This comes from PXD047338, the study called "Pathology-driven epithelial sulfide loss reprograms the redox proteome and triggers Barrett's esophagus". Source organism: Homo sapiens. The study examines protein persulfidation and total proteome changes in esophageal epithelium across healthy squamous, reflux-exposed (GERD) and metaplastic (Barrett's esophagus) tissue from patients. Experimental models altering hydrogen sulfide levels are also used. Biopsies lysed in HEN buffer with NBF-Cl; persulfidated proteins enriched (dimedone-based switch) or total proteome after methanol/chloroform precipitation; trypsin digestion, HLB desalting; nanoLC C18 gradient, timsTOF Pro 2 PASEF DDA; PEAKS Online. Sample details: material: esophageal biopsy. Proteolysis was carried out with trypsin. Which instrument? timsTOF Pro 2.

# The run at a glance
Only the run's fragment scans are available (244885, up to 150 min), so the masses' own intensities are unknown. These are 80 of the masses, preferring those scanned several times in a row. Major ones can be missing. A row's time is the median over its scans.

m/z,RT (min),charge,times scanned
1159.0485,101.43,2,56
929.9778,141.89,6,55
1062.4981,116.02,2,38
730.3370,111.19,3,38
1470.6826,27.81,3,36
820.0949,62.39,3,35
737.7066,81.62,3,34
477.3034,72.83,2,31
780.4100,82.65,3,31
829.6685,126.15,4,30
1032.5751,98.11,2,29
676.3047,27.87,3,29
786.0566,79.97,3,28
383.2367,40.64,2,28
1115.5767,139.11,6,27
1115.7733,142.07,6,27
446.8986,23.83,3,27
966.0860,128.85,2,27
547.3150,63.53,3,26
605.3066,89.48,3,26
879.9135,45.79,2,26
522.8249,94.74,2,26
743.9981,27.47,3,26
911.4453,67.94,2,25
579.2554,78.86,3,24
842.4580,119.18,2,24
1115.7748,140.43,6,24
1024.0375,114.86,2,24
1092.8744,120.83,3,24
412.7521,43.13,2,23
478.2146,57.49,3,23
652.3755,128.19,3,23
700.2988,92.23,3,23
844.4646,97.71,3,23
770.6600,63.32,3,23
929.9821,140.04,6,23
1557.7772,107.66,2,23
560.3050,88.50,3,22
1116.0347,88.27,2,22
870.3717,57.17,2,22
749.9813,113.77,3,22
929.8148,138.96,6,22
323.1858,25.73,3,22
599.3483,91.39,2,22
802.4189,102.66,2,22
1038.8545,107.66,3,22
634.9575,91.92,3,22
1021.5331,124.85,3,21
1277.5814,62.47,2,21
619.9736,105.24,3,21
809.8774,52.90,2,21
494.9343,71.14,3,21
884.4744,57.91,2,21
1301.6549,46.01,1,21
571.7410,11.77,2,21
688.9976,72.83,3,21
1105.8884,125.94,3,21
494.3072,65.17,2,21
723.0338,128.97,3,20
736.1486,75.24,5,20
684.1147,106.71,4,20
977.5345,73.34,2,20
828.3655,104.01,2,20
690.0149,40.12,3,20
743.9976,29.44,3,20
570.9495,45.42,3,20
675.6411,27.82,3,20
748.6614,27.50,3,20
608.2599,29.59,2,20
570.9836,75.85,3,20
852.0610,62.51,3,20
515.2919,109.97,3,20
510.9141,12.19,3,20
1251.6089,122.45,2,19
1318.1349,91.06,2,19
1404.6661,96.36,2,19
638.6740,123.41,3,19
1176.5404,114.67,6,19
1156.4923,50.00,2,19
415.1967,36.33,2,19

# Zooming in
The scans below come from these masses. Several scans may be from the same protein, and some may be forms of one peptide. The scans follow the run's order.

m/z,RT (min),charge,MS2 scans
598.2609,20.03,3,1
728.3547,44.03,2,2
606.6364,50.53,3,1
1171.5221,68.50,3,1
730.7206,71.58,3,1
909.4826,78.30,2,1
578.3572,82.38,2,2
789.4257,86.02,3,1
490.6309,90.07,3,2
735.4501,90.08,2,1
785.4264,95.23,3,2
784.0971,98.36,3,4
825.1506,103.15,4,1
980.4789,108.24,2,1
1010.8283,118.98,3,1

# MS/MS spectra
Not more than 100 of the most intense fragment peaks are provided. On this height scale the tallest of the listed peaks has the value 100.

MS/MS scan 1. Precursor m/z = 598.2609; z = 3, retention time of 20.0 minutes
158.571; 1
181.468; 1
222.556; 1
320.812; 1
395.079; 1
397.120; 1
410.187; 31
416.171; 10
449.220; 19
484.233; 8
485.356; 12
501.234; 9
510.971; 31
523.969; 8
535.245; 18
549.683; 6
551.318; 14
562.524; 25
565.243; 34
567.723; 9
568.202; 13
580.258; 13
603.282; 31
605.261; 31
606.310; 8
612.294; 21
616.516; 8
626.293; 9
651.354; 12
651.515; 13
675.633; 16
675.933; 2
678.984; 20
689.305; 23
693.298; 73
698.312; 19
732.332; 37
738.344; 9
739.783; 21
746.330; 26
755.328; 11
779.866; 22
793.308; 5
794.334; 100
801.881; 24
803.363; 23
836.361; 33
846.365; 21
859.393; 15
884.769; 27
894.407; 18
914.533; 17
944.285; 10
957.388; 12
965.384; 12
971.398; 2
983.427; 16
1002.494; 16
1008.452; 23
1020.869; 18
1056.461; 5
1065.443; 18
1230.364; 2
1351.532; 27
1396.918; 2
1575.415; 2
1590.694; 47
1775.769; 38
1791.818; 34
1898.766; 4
Candidate: SDVNKEYYTQNM(ox)ER
Match probability: 90%
From: Pre-mRNA-splicing factor RBM22 (RBM22, Q9NW64)
Marked peaks:
mz,ion
410.187,b7-NH3++
416.171,b4
535.245,int NKEY
565.243,y4
689.305,y10++
693.298,y5
746.330,y11++
794.334,y6
836.361,b7
957.388,y7
1590.694,y12

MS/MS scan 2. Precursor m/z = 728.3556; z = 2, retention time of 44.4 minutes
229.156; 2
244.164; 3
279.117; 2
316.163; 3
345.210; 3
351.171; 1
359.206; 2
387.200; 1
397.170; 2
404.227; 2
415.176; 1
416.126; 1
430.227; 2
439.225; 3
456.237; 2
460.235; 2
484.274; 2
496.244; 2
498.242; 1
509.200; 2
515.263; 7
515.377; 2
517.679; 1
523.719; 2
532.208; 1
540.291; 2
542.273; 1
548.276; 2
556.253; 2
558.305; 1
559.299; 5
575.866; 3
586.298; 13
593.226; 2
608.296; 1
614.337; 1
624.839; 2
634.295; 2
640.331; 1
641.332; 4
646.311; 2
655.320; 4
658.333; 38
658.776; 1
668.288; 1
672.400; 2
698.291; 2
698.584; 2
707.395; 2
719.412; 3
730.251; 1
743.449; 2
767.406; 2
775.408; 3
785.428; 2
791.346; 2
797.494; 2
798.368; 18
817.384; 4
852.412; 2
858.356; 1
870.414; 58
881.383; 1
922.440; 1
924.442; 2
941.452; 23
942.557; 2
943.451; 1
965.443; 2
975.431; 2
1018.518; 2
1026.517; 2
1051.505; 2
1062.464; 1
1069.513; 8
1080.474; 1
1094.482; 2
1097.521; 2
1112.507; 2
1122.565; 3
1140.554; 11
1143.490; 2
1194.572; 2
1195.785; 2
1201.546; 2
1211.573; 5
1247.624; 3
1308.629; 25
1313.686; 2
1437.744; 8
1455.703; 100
Candidate: FPAAQAPDPSETPK
Match probability: 99%
From: Actin-binding LIM protein 1 (ABLIM1, O14639)
Marked peaks:
mz,ion
244.164,y2
316.163,b3
345.210,y3
359.206,a4
387.200,b4
397.170,int PDPS
415.176,int PSET
439.225,int PAAQA
456.237,y4-H2O
498.242,b5-NH3
515.263,b5
586.298,b6
640.331,y6-H2O
646.311,y13-NH3++
658.333,y6
798.368,b8
852.412,y8-H2O
870.414,y8
924.442,y9-NH3
941.452,y9
965.443,b10-NH3
1051.505,y10-H2O
1069.513,y10
1094.482,b11-NH3
1140.554,y11
1194.572,y12-NH3
1211.573,y12
1308.629,y13
1455.703,precursor

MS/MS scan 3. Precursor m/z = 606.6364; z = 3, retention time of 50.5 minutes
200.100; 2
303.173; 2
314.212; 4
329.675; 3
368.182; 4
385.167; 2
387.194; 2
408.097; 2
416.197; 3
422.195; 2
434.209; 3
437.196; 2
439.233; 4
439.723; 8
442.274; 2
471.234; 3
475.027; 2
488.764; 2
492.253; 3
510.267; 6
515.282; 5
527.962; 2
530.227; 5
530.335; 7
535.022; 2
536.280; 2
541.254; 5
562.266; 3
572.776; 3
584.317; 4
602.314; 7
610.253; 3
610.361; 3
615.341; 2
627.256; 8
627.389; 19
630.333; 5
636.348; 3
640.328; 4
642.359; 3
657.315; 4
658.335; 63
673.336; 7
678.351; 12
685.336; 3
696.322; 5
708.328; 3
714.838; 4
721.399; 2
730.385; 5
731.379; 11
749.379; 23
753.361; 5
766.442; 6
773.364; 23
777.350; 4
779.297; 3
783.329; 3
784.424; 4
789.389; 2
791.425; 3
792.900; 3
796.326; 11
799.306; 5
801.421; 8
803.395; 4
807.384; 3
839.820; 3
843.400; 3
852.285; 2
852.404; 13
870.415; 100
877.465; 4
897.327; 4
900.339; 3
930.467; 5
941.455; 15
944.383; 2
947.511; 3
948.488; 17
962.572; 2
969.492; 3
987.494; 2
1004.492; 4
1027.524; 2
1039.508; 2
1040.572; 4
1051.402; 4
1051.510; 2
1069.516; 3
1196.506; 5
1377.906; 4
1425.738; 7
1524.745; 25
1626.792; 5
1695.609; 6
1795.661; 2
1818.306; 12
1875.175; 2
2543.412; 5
Relative to scan 2, this peptide measures about 362.19 Da heavier. The peaks in common include scan 2's y6, y8, y9 and y10. Moved by the same mass: scan 2's b3 to 678.351 (b6 here), b5 to 877.465 (b8 here), b6 to 948.488 (b9 here).
Candidate: FSKFPAAQAPDPSETPK
Match probability: 90%
From: Actin-binding LIM protein 1 (ABLIM1, O14639)
Marked peaks:
mz,ion
329.675,y6++
387.194,y7++
439.233,b8++
471.234,y9++
492.253,b4-H2O
510.267,b4
536.280,int PAAQAP
562.266,y11-NH3++
627.256,int PDPSET
640.328,y6-H2O
658.335,y6
678.351,b6
731.379,b7-H2O
773.364,y7
852.404,y8-H2O
870.415,y8
877.465,b8
930.467,b9-H2O
941.455,y9
948.488,b9
1027.524,b10-H2O
1051.510,y10-H2O
1069.516,y10

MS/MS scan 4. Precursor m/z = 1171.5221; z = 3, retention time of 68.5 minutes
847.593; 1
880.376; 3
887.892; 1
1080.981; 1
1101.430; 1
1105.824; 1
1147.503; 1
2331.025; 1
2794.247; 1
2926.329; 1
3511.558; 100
Candidate: SNDSGIQQSSDDGRESLPSTVSANSLYEPEGER picked at isotope +1
Match probability: 15%
Other candidates: SNDSGIQQSSDDGRESLPSTVSAN(deam)SLYEPEGER (confidence 10%); SNDSGIQQSSDDGRESLPSTVSANSLYEPEGER(cit) (confidence 10%)
From: Arf-GAP with coiled-coil, ANK repeat and PH domain-containing protein 2 (ACAP2, Q15057), if the peptide is right
Marked peaks, taking the likeliest candidate:
mz,ion
880.376,b17-NH3++
1080.981,b21++
1101.430,b11-H2O
3511.558,precursor

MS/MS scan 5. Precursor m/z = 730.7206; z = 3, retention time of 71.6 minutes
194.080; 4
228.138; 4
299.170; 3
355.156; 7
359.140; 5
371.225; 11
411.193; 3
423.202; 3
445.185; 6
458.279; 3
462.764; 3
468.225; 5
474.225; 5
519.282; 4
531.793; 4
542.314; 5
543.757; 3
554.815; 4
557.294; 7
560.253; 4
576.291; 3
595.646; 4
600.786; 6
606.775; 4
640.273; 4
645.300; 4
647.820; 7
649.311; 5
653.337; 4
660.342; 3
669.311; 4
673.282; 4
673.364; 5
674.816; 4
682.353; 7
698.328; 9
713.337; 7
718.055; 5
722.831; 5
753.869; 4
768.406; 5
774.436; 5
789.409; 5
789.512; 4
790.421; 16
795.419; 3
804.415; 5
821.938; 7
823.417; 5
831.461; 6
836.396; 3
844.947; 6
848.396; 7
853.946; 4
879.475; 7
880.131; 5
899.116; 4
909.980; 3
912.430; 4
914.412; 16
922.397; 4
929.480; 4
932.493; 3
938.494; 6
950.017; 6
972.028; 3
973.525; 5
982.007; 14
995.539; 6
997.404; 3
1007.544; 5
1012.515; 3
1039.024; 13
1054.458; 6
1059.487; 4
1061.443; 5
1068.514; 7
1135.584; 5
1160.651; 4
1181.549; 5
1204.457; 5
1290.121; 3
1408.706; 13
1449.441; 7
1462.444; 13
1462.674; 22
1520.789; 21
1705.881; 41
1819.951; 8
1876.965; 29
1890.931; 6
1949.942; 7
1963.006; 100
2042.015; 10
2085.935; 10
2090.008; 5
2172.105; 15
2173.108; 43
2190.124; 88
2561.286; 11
Candidate: LNSGLGQLILKEEM(ox)EKESR
Match probability: 99%
From: Actin-binding LIM protein 1 (ABLIM1, O14639)
Marked peaks:
mz,ion
228.138,b2
299.170,int LGQ
355.156,b4-NH3
371.225,int LKE
519.282,y4
647.820,y10++
653.337,b7-NH3
909.980,y15++
929.480,y16-H2O++
938.494,y16++
982.007,y17++
1039.024,y18++
1181.549,y9
1520.789,y12
1705.881,y14
1963.006,y17
2190.124,precursor

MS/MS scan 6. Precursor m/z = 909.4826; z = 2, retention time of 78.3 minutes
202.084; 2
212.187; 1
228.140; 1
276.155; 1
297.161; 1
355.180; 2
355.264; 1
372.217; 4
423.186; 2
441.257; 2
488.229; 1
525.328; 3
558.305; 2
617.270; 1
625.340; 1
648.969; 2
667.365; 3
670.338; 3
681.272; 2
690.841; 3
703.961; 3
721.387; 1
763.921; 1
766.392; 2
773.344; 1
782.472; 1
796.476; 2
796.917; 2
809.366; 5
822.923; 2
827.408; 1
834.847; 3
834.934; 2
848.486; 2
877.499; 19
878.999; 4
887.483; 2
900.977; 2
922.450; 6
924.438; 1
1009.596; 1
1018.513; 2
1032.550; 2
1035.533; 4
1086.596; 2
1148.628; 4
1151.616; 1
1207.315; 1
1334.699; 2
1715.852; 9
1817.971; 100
Candidate: LNSGLGQLILKEEM(ox)EK
Match probability: 90%
From: Actin-binding LIM protein 1 (ABLIM1, O14639)
Marked peaks:
mz,ion
276.155,y2
423.186,y3
488.229,y4-CH4SO
617.270,y5-CH4SO
681.272,y5
809.366,y6
900.977,precursor-NH3++
922.450,y7
1009.596,b10
1018.513,y8-NH3
1035.533,y8
1148.628,y9

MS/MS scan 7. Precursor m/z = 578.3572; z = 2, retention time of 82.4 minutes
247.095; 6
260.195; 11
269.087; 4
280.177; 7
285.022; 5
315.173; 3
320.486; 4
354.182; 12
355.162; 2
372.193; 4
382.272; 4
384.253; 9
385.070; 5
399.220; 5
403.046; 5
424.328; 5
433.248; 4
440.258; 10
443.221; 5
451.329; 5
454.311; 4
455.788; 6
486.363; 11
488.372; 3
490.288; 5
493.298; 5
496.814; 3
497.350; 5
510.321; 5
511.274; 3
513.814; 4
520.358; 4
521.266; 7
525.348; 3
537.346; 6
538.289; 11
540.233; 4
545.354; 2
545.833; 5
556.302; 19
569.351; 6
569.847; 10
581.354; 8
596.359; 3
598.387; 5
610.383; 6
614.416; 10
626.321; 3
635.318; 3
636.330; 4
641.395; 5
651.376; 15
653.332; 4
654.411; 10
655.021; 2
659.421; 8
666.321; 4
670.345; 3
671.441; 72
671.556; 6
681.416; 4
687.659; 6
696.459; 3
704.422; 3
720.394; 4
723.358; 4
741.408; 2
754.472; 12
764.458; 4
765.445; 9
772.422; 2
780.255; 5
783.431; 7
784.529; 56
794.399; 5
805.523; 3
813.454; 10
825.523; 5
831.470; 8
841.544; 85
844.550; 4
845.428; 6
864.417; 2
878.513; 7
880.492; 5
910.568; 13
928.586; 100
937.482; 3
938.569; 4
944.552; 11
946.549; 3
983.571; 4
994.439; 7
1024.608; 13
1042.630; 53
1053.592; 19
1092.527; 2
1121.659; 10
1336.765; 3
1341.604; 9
Candidate: LNSGLGQLILK
Match probability: 99%
From: Actin-binding LIM protein 1 (ABLIM1, O14639)
Marked peaks:
mz,ion
260.195,y2
354.182,b4-H2O
355.162,b4-NH3
372.193,b4
384.253,y7-NH3++
455.788,y9-H2O++
486.363,y4
569.351,precursor-H2O++
569.847,precursor-NH3++
614.416,y5
653.332,b7-NH3
654.411,y6-NH3
670.345,b7
671.441,y6
783.431,b8
784.529,y7
841.544,y8
878.513,b9-H2O
910.568,y9-H2O
928.586,y9
1024.608,y10-H2O
1042.630,y10

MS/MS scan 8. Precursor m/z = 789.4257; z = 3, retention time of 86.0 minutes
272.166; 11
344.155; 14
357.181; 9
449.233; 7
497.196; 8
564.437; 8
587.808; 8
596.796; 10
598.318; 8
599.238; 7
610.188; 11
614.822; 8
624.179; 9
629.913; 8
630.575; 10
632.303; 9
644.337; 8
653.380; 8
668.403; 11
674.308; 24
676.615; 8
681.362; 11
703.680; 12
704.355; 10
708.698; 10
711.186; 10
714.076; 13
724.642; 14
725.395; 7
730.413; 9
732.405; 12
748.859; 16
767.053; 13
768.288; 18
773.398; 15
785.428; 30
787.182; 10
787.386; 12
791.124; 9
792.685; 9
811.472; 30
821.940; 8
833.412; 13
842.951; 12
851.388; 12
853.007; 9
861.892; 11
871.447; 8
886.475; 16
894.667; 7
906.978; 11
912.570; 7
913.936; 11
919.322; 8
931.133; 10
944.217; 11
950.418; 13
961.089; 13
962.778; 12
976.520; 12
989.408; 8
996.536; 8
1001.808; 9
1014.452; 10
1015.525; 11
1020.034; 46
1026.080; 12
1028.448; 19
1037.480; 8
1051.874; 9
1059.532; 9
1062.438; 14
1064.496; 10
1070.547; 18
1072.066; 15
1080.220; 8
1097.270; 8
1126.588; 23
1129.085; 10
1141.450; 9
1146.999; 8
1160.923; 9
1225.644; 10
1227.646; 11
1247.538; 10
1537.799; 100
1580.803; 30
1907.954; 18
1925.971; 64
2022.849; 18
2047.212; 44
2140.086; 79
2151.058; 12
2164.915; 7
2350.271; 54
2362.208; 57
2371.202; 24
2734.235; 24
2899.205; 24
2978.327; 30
Candidate: LITINQQW(ox)KPIEELQNVQR
Match probability: 40%
From: Normal mucosa of esophagus-specific gene 1 protein (NMES1, Q9C002), if the peptide is right
Marked peaks:
mz,ion
644.337,y5
732.405,b12-NH3++
811.472,b7
886.475,y7
1015.525,y8
1020.034,y16++
1070.547,y17++
1225.644,y10
1537.799,y12-H2O
1907.954,y15-H2O
1925.971,y15
2140.086,y17

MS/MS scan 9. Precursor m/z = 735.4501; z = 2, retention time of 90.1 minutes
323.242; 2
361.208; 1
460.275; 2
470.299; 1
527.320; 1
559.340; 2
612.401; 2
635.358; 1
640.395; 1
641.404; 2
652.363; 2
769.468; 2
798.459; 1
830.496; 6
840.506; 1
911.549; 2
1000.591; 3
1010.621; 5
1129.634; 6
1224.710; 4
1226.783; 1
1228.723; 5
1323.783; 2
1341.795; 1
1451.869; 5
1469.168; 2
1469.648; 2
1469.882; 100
Candidate: KLVEGLSALVVDVK
Match probability: 99%
From: Thymidine phosphorylase (TYMP, P19971)
Marked peaks:
mz,ion
323.242,b3-H2O
361.208,y3
460.275,y4
470.299,b4
527.320,b5
559.340,y5
612.401,a6
640.395,b6
798.459,b8
830.496,y8
911.549,b9
1000.591,y10
1010.621,b10
1129.634,y11
1224.710,b12
1228.723,y12
1323.783,b13
1341.795,y13
1469.882,precursor

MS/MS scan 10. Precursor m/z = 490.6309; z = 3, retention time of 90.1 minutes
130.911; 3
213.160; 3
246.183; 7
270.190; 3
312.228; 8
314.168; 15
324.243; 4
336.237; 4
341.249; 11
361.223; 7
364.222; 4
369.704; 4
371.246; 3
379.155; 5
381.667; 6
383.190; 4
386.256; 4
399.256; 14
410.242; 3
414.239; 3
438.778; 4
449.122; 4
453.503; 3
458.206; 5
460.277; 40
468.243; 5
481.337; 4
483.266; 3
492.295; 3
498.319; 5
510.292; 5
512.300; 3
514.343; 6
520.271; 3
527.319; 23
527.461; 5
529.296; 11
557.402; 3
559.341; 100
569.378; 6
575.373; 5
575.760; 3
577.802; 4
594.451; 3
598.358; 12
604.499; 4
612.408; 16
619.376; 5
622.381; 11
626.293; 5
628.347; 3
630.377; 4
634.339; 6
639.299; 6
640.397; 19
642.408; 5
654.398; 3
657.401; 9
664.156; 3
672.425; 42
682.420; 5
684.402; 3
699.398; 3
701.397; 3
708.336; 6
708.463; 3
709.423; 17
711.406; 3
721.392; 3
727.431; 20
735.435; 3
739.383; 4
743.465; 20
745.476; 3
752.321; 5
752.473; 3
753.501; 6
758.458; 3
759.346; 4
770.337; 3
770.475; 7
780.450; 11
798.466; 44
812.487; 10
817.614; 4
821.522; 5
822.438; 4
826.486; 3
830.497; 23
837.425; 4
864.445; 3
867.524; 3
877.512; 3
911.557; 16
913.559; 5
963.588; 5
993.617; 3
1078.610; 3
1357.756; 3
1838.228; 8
Same neutral mass as scan 9, at another charge and at about the same time. Recurring here: scan 9's b5, b6, b8, b9, y4, y5 and y8.
Candidate: KLVEGLSALVVDVK
Match probability: 99%
From: Thymidine phosphorylase (TYMP, P19971)
Marked peaks:
mz,ion
213.160,int LV
246.183,y2
312.228,int LVV
314.168,int VVD
341.249,b3
364.222,b7++
410.242,y12+++
460.277,y4
492.295,y10-NH3++
510.292,b5-NH3
527.319,b5
559.341,y5
612.408,a6
622.381,b6-H2O
640.397,b6
672.425,y6
709.423,b7-H2O
727.431,b7
743.465,y7
770.475,a8
780.450,b8-H2O
798.466,b8
812.487,y8-H2O
830.497,y8
911.557,b9
993.617,b10-NH3

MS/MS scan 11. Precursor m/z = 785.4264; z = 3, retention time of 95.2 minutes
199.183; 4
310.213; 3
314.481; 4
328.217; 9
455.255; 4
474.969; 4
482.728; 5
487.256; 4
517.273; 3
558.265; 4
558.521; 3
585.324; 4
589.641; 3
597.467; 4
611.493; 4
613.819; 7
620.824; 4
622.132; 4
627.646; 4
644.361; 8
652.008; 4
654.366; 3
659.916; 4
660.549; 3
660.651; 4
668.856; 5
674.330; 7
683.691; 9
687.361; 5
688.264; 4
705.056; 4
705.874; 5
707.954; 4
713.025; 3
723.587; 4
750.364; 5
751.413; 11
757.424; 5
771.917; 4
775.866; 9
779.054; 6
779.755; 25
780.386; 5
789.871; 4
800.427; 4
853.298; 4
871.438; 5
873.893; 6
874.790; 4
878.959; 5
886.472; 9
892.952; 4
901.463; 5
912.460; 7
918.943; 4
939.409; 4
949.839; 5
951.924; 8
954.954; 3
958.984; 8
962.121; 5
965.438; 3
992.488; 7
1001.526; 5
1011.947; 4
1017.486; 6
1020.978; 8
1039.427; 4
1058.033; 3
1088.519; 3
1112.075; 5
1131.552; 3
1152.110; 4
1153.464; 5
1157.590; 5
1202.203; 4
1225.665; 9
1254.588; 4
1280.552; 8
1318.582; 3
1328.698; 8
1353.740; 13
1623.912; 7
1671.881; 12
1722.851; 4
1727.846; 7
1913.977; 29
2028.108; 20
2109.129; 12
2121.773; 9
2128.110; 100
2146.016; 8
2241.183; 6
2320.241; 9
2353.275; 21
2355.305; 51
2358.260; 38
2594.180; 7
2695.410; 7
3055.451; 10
Candidate: LITINQQW(kyn)KPIEELQNVQR
Match probability: 85%
From: Normal mucosa of esophagus-specific gene 1 protein (NMES1, Q9C002)
Marked peaks:
mz,ion
199.183,a2
310.213,b3-H2O
328.217,b3
668.856,y11-NH3++
757.424,y6
779.755,precursor-NH3+++
886.472,y7
1001.526,b8
1225.665,y10
1353.740,y11
1671.881,y13
1913.977,y15
2128.110,y17
2241.183,y18

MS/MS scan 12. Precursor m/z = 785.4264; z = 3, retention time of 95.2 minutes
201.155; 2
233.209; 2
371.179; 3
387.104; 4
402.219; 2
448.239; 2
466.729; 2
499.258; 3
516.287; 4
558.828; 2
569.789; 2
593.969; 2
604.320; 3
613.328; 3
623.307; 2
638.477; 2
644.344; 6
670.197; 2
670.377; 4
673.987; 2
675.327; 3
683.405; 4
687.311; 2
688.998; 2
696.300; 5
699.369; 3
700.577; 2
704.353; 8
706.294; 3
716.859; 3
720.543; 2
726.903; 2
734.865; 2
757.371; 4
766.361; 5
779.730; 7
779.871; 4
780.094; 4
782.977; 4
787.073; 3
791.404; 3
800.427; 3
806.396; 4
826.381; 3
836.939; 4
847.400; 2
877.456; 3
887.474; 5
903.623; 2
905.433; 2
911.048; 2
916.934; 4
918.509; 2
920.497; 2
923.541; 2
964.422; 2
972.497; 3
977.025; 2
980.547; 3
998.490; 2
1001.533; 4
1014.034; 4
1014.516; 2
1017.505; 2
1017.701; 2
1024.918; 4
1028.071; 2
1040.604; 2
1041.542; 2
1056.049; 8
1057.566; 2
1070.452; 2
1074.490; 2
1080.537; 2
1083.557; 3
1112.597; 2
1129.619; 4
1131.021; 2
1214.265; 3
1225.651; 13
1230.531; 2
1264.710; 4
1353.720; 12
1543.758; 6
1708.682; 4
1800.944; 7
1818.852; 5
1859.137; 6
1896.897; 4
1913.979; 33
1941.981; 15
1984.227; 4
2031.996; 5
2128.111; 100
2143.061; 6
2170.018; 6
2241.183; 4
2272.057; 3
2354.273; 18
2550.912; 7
The same precursor as scan 11 and at about the same time. Recurring here: that scan's b8, y10, y15, y17 and y18.
Candidate: LITINQQW(kyn)KPIEELQNVQR
Match probability: 85%
From: Normal mucosa of esophagus-specific gene 1 protein (NMES1, Q9C002)
Marked peaks:
mz,ion
499.258,y4-NH3
516.287,y4
604.320,y10-H2O++
613.328,y10++
644.344,y5
683.405,b6
977.025,b16++
998.490,y8-NH3
1001.533,b8
1014.034,y16++
1056.049,y17-NH3++
1112.597,b9-NH3
1129.619,b9
1225.651,y10
1913.979,y15
2128.111,y17
2241.183,y18
2354.273,precursor

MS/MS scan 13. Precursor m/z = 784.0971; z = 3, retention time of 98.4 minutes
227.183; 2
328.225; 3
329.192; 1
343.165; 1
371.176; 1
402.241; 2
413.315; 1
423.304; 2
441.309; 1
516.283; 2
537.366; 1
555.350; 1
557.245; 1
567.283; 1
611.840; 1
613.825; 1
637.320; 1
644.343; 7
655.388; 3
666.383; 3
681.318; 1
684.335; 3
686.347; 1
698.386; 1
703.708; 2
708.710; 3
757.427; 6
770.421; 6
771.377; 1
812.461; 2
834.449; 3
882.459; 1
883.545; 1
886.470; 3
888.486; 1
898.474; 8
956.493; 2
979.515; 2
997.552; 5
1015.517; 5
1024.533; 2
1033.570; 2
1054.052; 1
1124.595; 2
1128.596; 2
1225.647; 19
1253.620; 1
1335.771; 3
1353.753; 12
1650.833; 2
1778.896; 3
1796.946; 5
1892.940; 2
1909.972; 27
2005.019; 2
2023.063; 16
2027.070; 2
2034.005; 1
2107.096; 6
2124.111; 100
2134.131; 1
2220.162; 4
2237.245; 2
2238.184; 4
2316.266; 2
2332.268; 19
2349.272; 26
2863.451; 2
Against scan 11, this peptide measures about 3.99 Da lighter. Shared peaks include that scan's b3, y6, y7, y10 and y11. Shifted by that mass: that scan's b8 to 997.552, y15 to 1909.972, y17 to 2124.111.
Candidate: LITINQQWKPIEELQNVQR
Match probability: 99%
From: Normal mucosa of esophagus-specific gene 1 protein (NMES1, Q9C002)
Marked peaks:
mz,ion
328.225,b3
402.241,y3
423.304,b4-H2O
441.309,b4
516.283,y4
555.350,b5
557.245,int NQQW
611.840,b10++
644.343,y5
666.383,b6-NH3
708.710,y17+++
757.427,y6
770.421,y12++
834.449,y13++
886.470,y7
898.474,y14++
997.552,b8
1015.517,y8
1054.052,y17-NH3++
1128.596,y9
1225.647,y10
1335.771,b11
1353.753,y11
1650.833,y13-NH3
1778.896,y14-NH3
1892.940,y15-NH3
1909.972,y15
2023.063,y16
2107.096,y17-NH3
2124.111,y17
2220.162,y18-NH3
2237.245,y18

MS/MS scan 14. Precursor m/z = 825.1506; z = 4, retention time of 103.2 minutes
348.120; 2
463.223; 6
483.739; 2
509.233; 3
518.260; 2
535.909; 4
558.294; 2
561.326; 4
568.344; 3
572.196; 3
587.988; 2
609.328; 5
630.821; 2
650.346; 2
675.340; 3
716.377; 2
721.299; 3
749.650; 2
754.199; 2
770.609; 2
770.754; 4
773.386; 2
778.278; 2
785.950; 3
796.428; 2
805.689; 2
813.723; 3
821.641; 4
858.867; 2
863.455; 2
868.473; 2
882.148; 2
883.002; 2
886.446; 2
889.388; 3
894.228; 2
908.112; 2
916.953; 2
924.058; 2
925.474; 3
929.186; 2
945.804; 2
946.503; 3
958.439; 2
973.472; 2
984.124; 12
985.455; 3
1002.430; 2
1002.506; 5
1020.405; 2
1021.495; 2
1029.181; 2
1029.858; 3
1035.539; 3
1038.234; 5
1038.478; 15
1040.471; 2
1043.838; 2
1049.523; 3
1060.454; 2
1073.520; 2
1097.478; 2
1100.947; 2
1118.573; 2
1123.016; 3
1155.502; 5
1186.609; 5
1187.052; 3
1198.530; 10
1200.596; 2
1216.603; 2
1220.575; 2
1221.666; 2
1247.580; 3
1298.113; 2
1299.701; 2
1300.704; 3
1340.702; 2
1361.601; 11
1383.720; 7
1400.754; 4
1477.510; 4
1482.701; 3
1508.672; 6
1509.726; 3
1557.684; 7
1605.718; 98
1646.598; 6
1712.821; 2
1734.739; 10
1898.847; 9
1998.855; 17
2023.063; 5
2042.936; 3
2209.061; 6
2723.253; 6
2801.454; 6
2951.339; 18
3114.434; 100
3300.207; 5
Candidate: AIYDIERPDLITYEPFYTSGYDDKQER
Match probability: 99%
From: Actin-binding LIM protein 1 (ABLIM1, O14639)
Marked peaks:
mz,ion
463.223,b4
535.909,y13+++
558.294,b5-H2O
650.346,b11++
675.340,y5
773.386,b13-H2O++
858.867,y14-H2O++
886.446,b15-H2O++
945.804,y23+++
984.124,y24+++
1038.478,y25+++
1073.520,b9
1097.478,y9
1186.609,b10
1198.530,y10
1299.701,b11
1300.704,b11 isotope
1361.601,y11
1383.720,b12-NH3
1400.754,b12
1508.672,y12
1605.718,y13
1734.739,y14
1998.855,y16

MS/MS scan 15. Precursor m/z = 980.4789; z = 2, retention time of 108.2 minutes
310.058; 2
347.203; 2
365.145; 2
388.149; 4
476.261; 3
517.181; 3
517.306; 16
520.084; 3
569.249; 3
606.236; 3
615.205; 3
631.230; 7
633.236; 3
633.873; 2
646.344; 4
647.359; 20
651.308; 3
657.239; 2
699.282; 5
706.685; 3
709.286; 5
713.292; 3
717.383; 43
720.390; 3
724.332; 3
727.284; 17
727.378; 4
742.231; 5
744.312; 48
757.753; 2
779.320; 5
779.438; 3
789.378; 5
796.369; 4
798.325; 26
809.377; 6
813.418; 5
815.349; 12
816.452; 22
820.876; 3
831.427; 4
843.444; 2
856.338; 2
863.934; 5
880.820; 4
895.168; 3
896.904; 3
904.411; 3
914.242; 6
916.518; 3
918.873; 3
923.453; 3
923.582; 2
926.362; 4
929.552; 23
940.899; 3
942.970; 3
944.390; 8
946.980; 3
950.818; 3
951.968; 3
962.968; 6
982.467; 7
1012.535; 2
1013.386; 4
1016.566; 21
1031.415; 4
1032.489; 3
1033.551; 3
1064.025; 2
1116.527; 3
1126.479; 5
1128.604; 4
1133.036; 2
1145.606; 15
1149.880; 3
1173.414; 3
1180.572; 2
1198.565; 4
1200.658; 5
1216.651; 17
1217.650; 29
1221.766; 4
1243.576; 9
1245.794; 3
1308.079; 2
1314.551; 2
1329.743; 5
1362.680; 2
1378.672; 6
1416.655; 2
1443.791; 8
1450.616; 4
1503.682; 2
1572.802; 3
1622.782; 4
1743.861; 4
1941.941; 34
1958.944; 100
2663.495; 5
Candidate: DTNGENIAESLVAEGLATR
Match probability: 99%
From: Staphylococcal nuclease domain-containing protein 1 (SND1, Q7KZF4)
Marked peaks:
mz,ion
347.203,y3
388.149,b4
517.181,b5
517.306,y5
631.230,b6
646.344,y6
717.383,y7
727.284,b7-NH3
744.312,b7
798.325,b8-NH3
815.349,b8
816.452,y8
863.934,y17-NH3++
926.362,b9-H2O
929.552,y9
944.390,b9
1016.566,y10
1031.415,b10
1126.479,b11-H2O
1128.604,y11-NH3
1145.606,y11
1216.651,y12
1243.576,b12
1329.743,y13
1443.791,y14
1572.802,y15
1743.861,y17

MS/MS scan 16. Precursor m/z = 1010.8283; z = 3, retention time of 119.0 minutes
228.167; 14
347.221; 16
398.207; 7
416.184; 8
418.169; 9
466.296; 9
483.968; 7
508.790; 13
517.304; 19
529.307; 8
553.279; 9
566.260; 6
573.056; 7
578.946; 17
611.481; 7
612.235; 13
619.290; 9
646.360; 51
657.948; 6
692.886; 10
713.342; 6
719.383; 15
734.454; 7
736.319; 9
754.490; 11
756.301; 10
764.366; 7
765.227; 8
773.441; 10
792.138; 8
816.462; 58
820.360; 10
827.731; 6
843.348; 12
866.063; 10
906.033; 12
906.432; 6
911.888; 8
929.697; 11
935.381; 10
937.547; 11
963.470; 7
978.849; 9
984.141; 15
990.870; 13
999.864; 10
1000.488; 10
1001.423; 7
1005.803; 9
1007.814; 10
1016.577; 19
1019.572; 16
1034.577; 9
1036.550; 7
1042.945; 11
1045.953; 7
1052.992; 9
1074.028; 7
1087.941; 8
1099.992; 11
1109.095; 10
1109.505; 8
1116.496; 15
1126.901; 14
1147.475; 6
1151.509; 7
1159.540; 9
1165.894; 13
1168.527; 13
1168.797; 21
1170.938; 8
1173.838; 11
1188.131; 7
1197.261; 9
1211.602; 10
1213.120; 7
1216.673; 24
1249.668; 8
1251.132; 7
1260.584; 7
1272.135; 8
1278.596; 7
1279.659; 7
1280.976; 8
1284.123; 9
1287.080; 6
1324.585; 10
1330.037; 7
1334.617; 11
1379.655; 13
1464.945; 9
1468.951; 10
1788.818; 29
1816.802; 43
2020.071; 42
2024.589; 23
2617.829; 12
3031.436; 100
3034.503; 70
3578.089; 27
Relative to scan 15, this peptide measures about 1070.52 Da heavier. Recurring here: scan 15's y5, y8, y10 and y12.
Candidate: EYGM(ox)IYLGKDTNGENIAESLVAEGLATR
Match probability: 60%
From: Staphylococcal nuclease domain-containing protein 1 (SND1, Q7KZF4), if the peptide is right
Marked peaks:
mz,ion
508.790,y10++
517.304,y5
646.360,y6
816.462,y8
1016.577,y10
1042.945,b19-NH3++
1168.527,b10-H2O
1216.673,y12

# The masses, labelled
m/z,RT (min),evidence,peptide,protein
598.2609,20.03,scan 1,SDVNKEYYTQNM(ox)ER,RBM22
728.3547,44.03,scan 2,FPAAQAPDPSETPK,ABLIM1
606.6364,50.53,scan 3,FSKFPAAQAPDPSETPK,ABLIM1
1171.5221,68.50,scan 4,SNDSGIQQSSDDGRESLPSTVSANSLYEPEGER picked at isotope +1 (only a guess),"ACAP2, if the peptide is right"
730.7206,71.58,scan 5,LNSGLGQLILKEEM(ox)EKESR,ABLIM1
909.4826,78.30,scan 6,LNSGLGQLILKEEM(ox)EK,ABLIM1
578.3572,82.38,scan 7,LNSGLGQLILK,ABLIM1
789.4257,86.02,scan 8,LITINQQW(ox)KPIEELQNVQR (only a guess),"NMES1, if the peptide is right"
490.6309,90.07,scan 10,KLVEGLSALVVDVK,TYMP
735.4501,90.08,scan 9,KLVEGLSALVVDVK,TYMP
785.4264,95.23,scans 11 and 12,LITINQQW(kyn)KPIEELQNVQR,NMES1
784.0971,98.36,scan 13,LITINQQWKPIEELQNVQR,NMES1
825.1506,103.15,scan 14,AIYDIERPDLITYEPFYTSGYDDKQER,ABLIM1
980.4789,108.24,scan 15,DTNGENIAESLVAEGLATR,SND1
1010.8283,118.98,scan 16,EYGM(ox)IYLGKDTNGENIAESLVAEGLATR (uncertain),"SND1, if the peptide is right"

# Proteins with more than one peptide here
- Scans 2, 3, 5, 6, 7 and 14: 6 peptides of Actin-binding LIM protein 1 (ABLIM1, O14639). These scans cover residues 394-420, 547-563 and 610-628 of its 778 residues.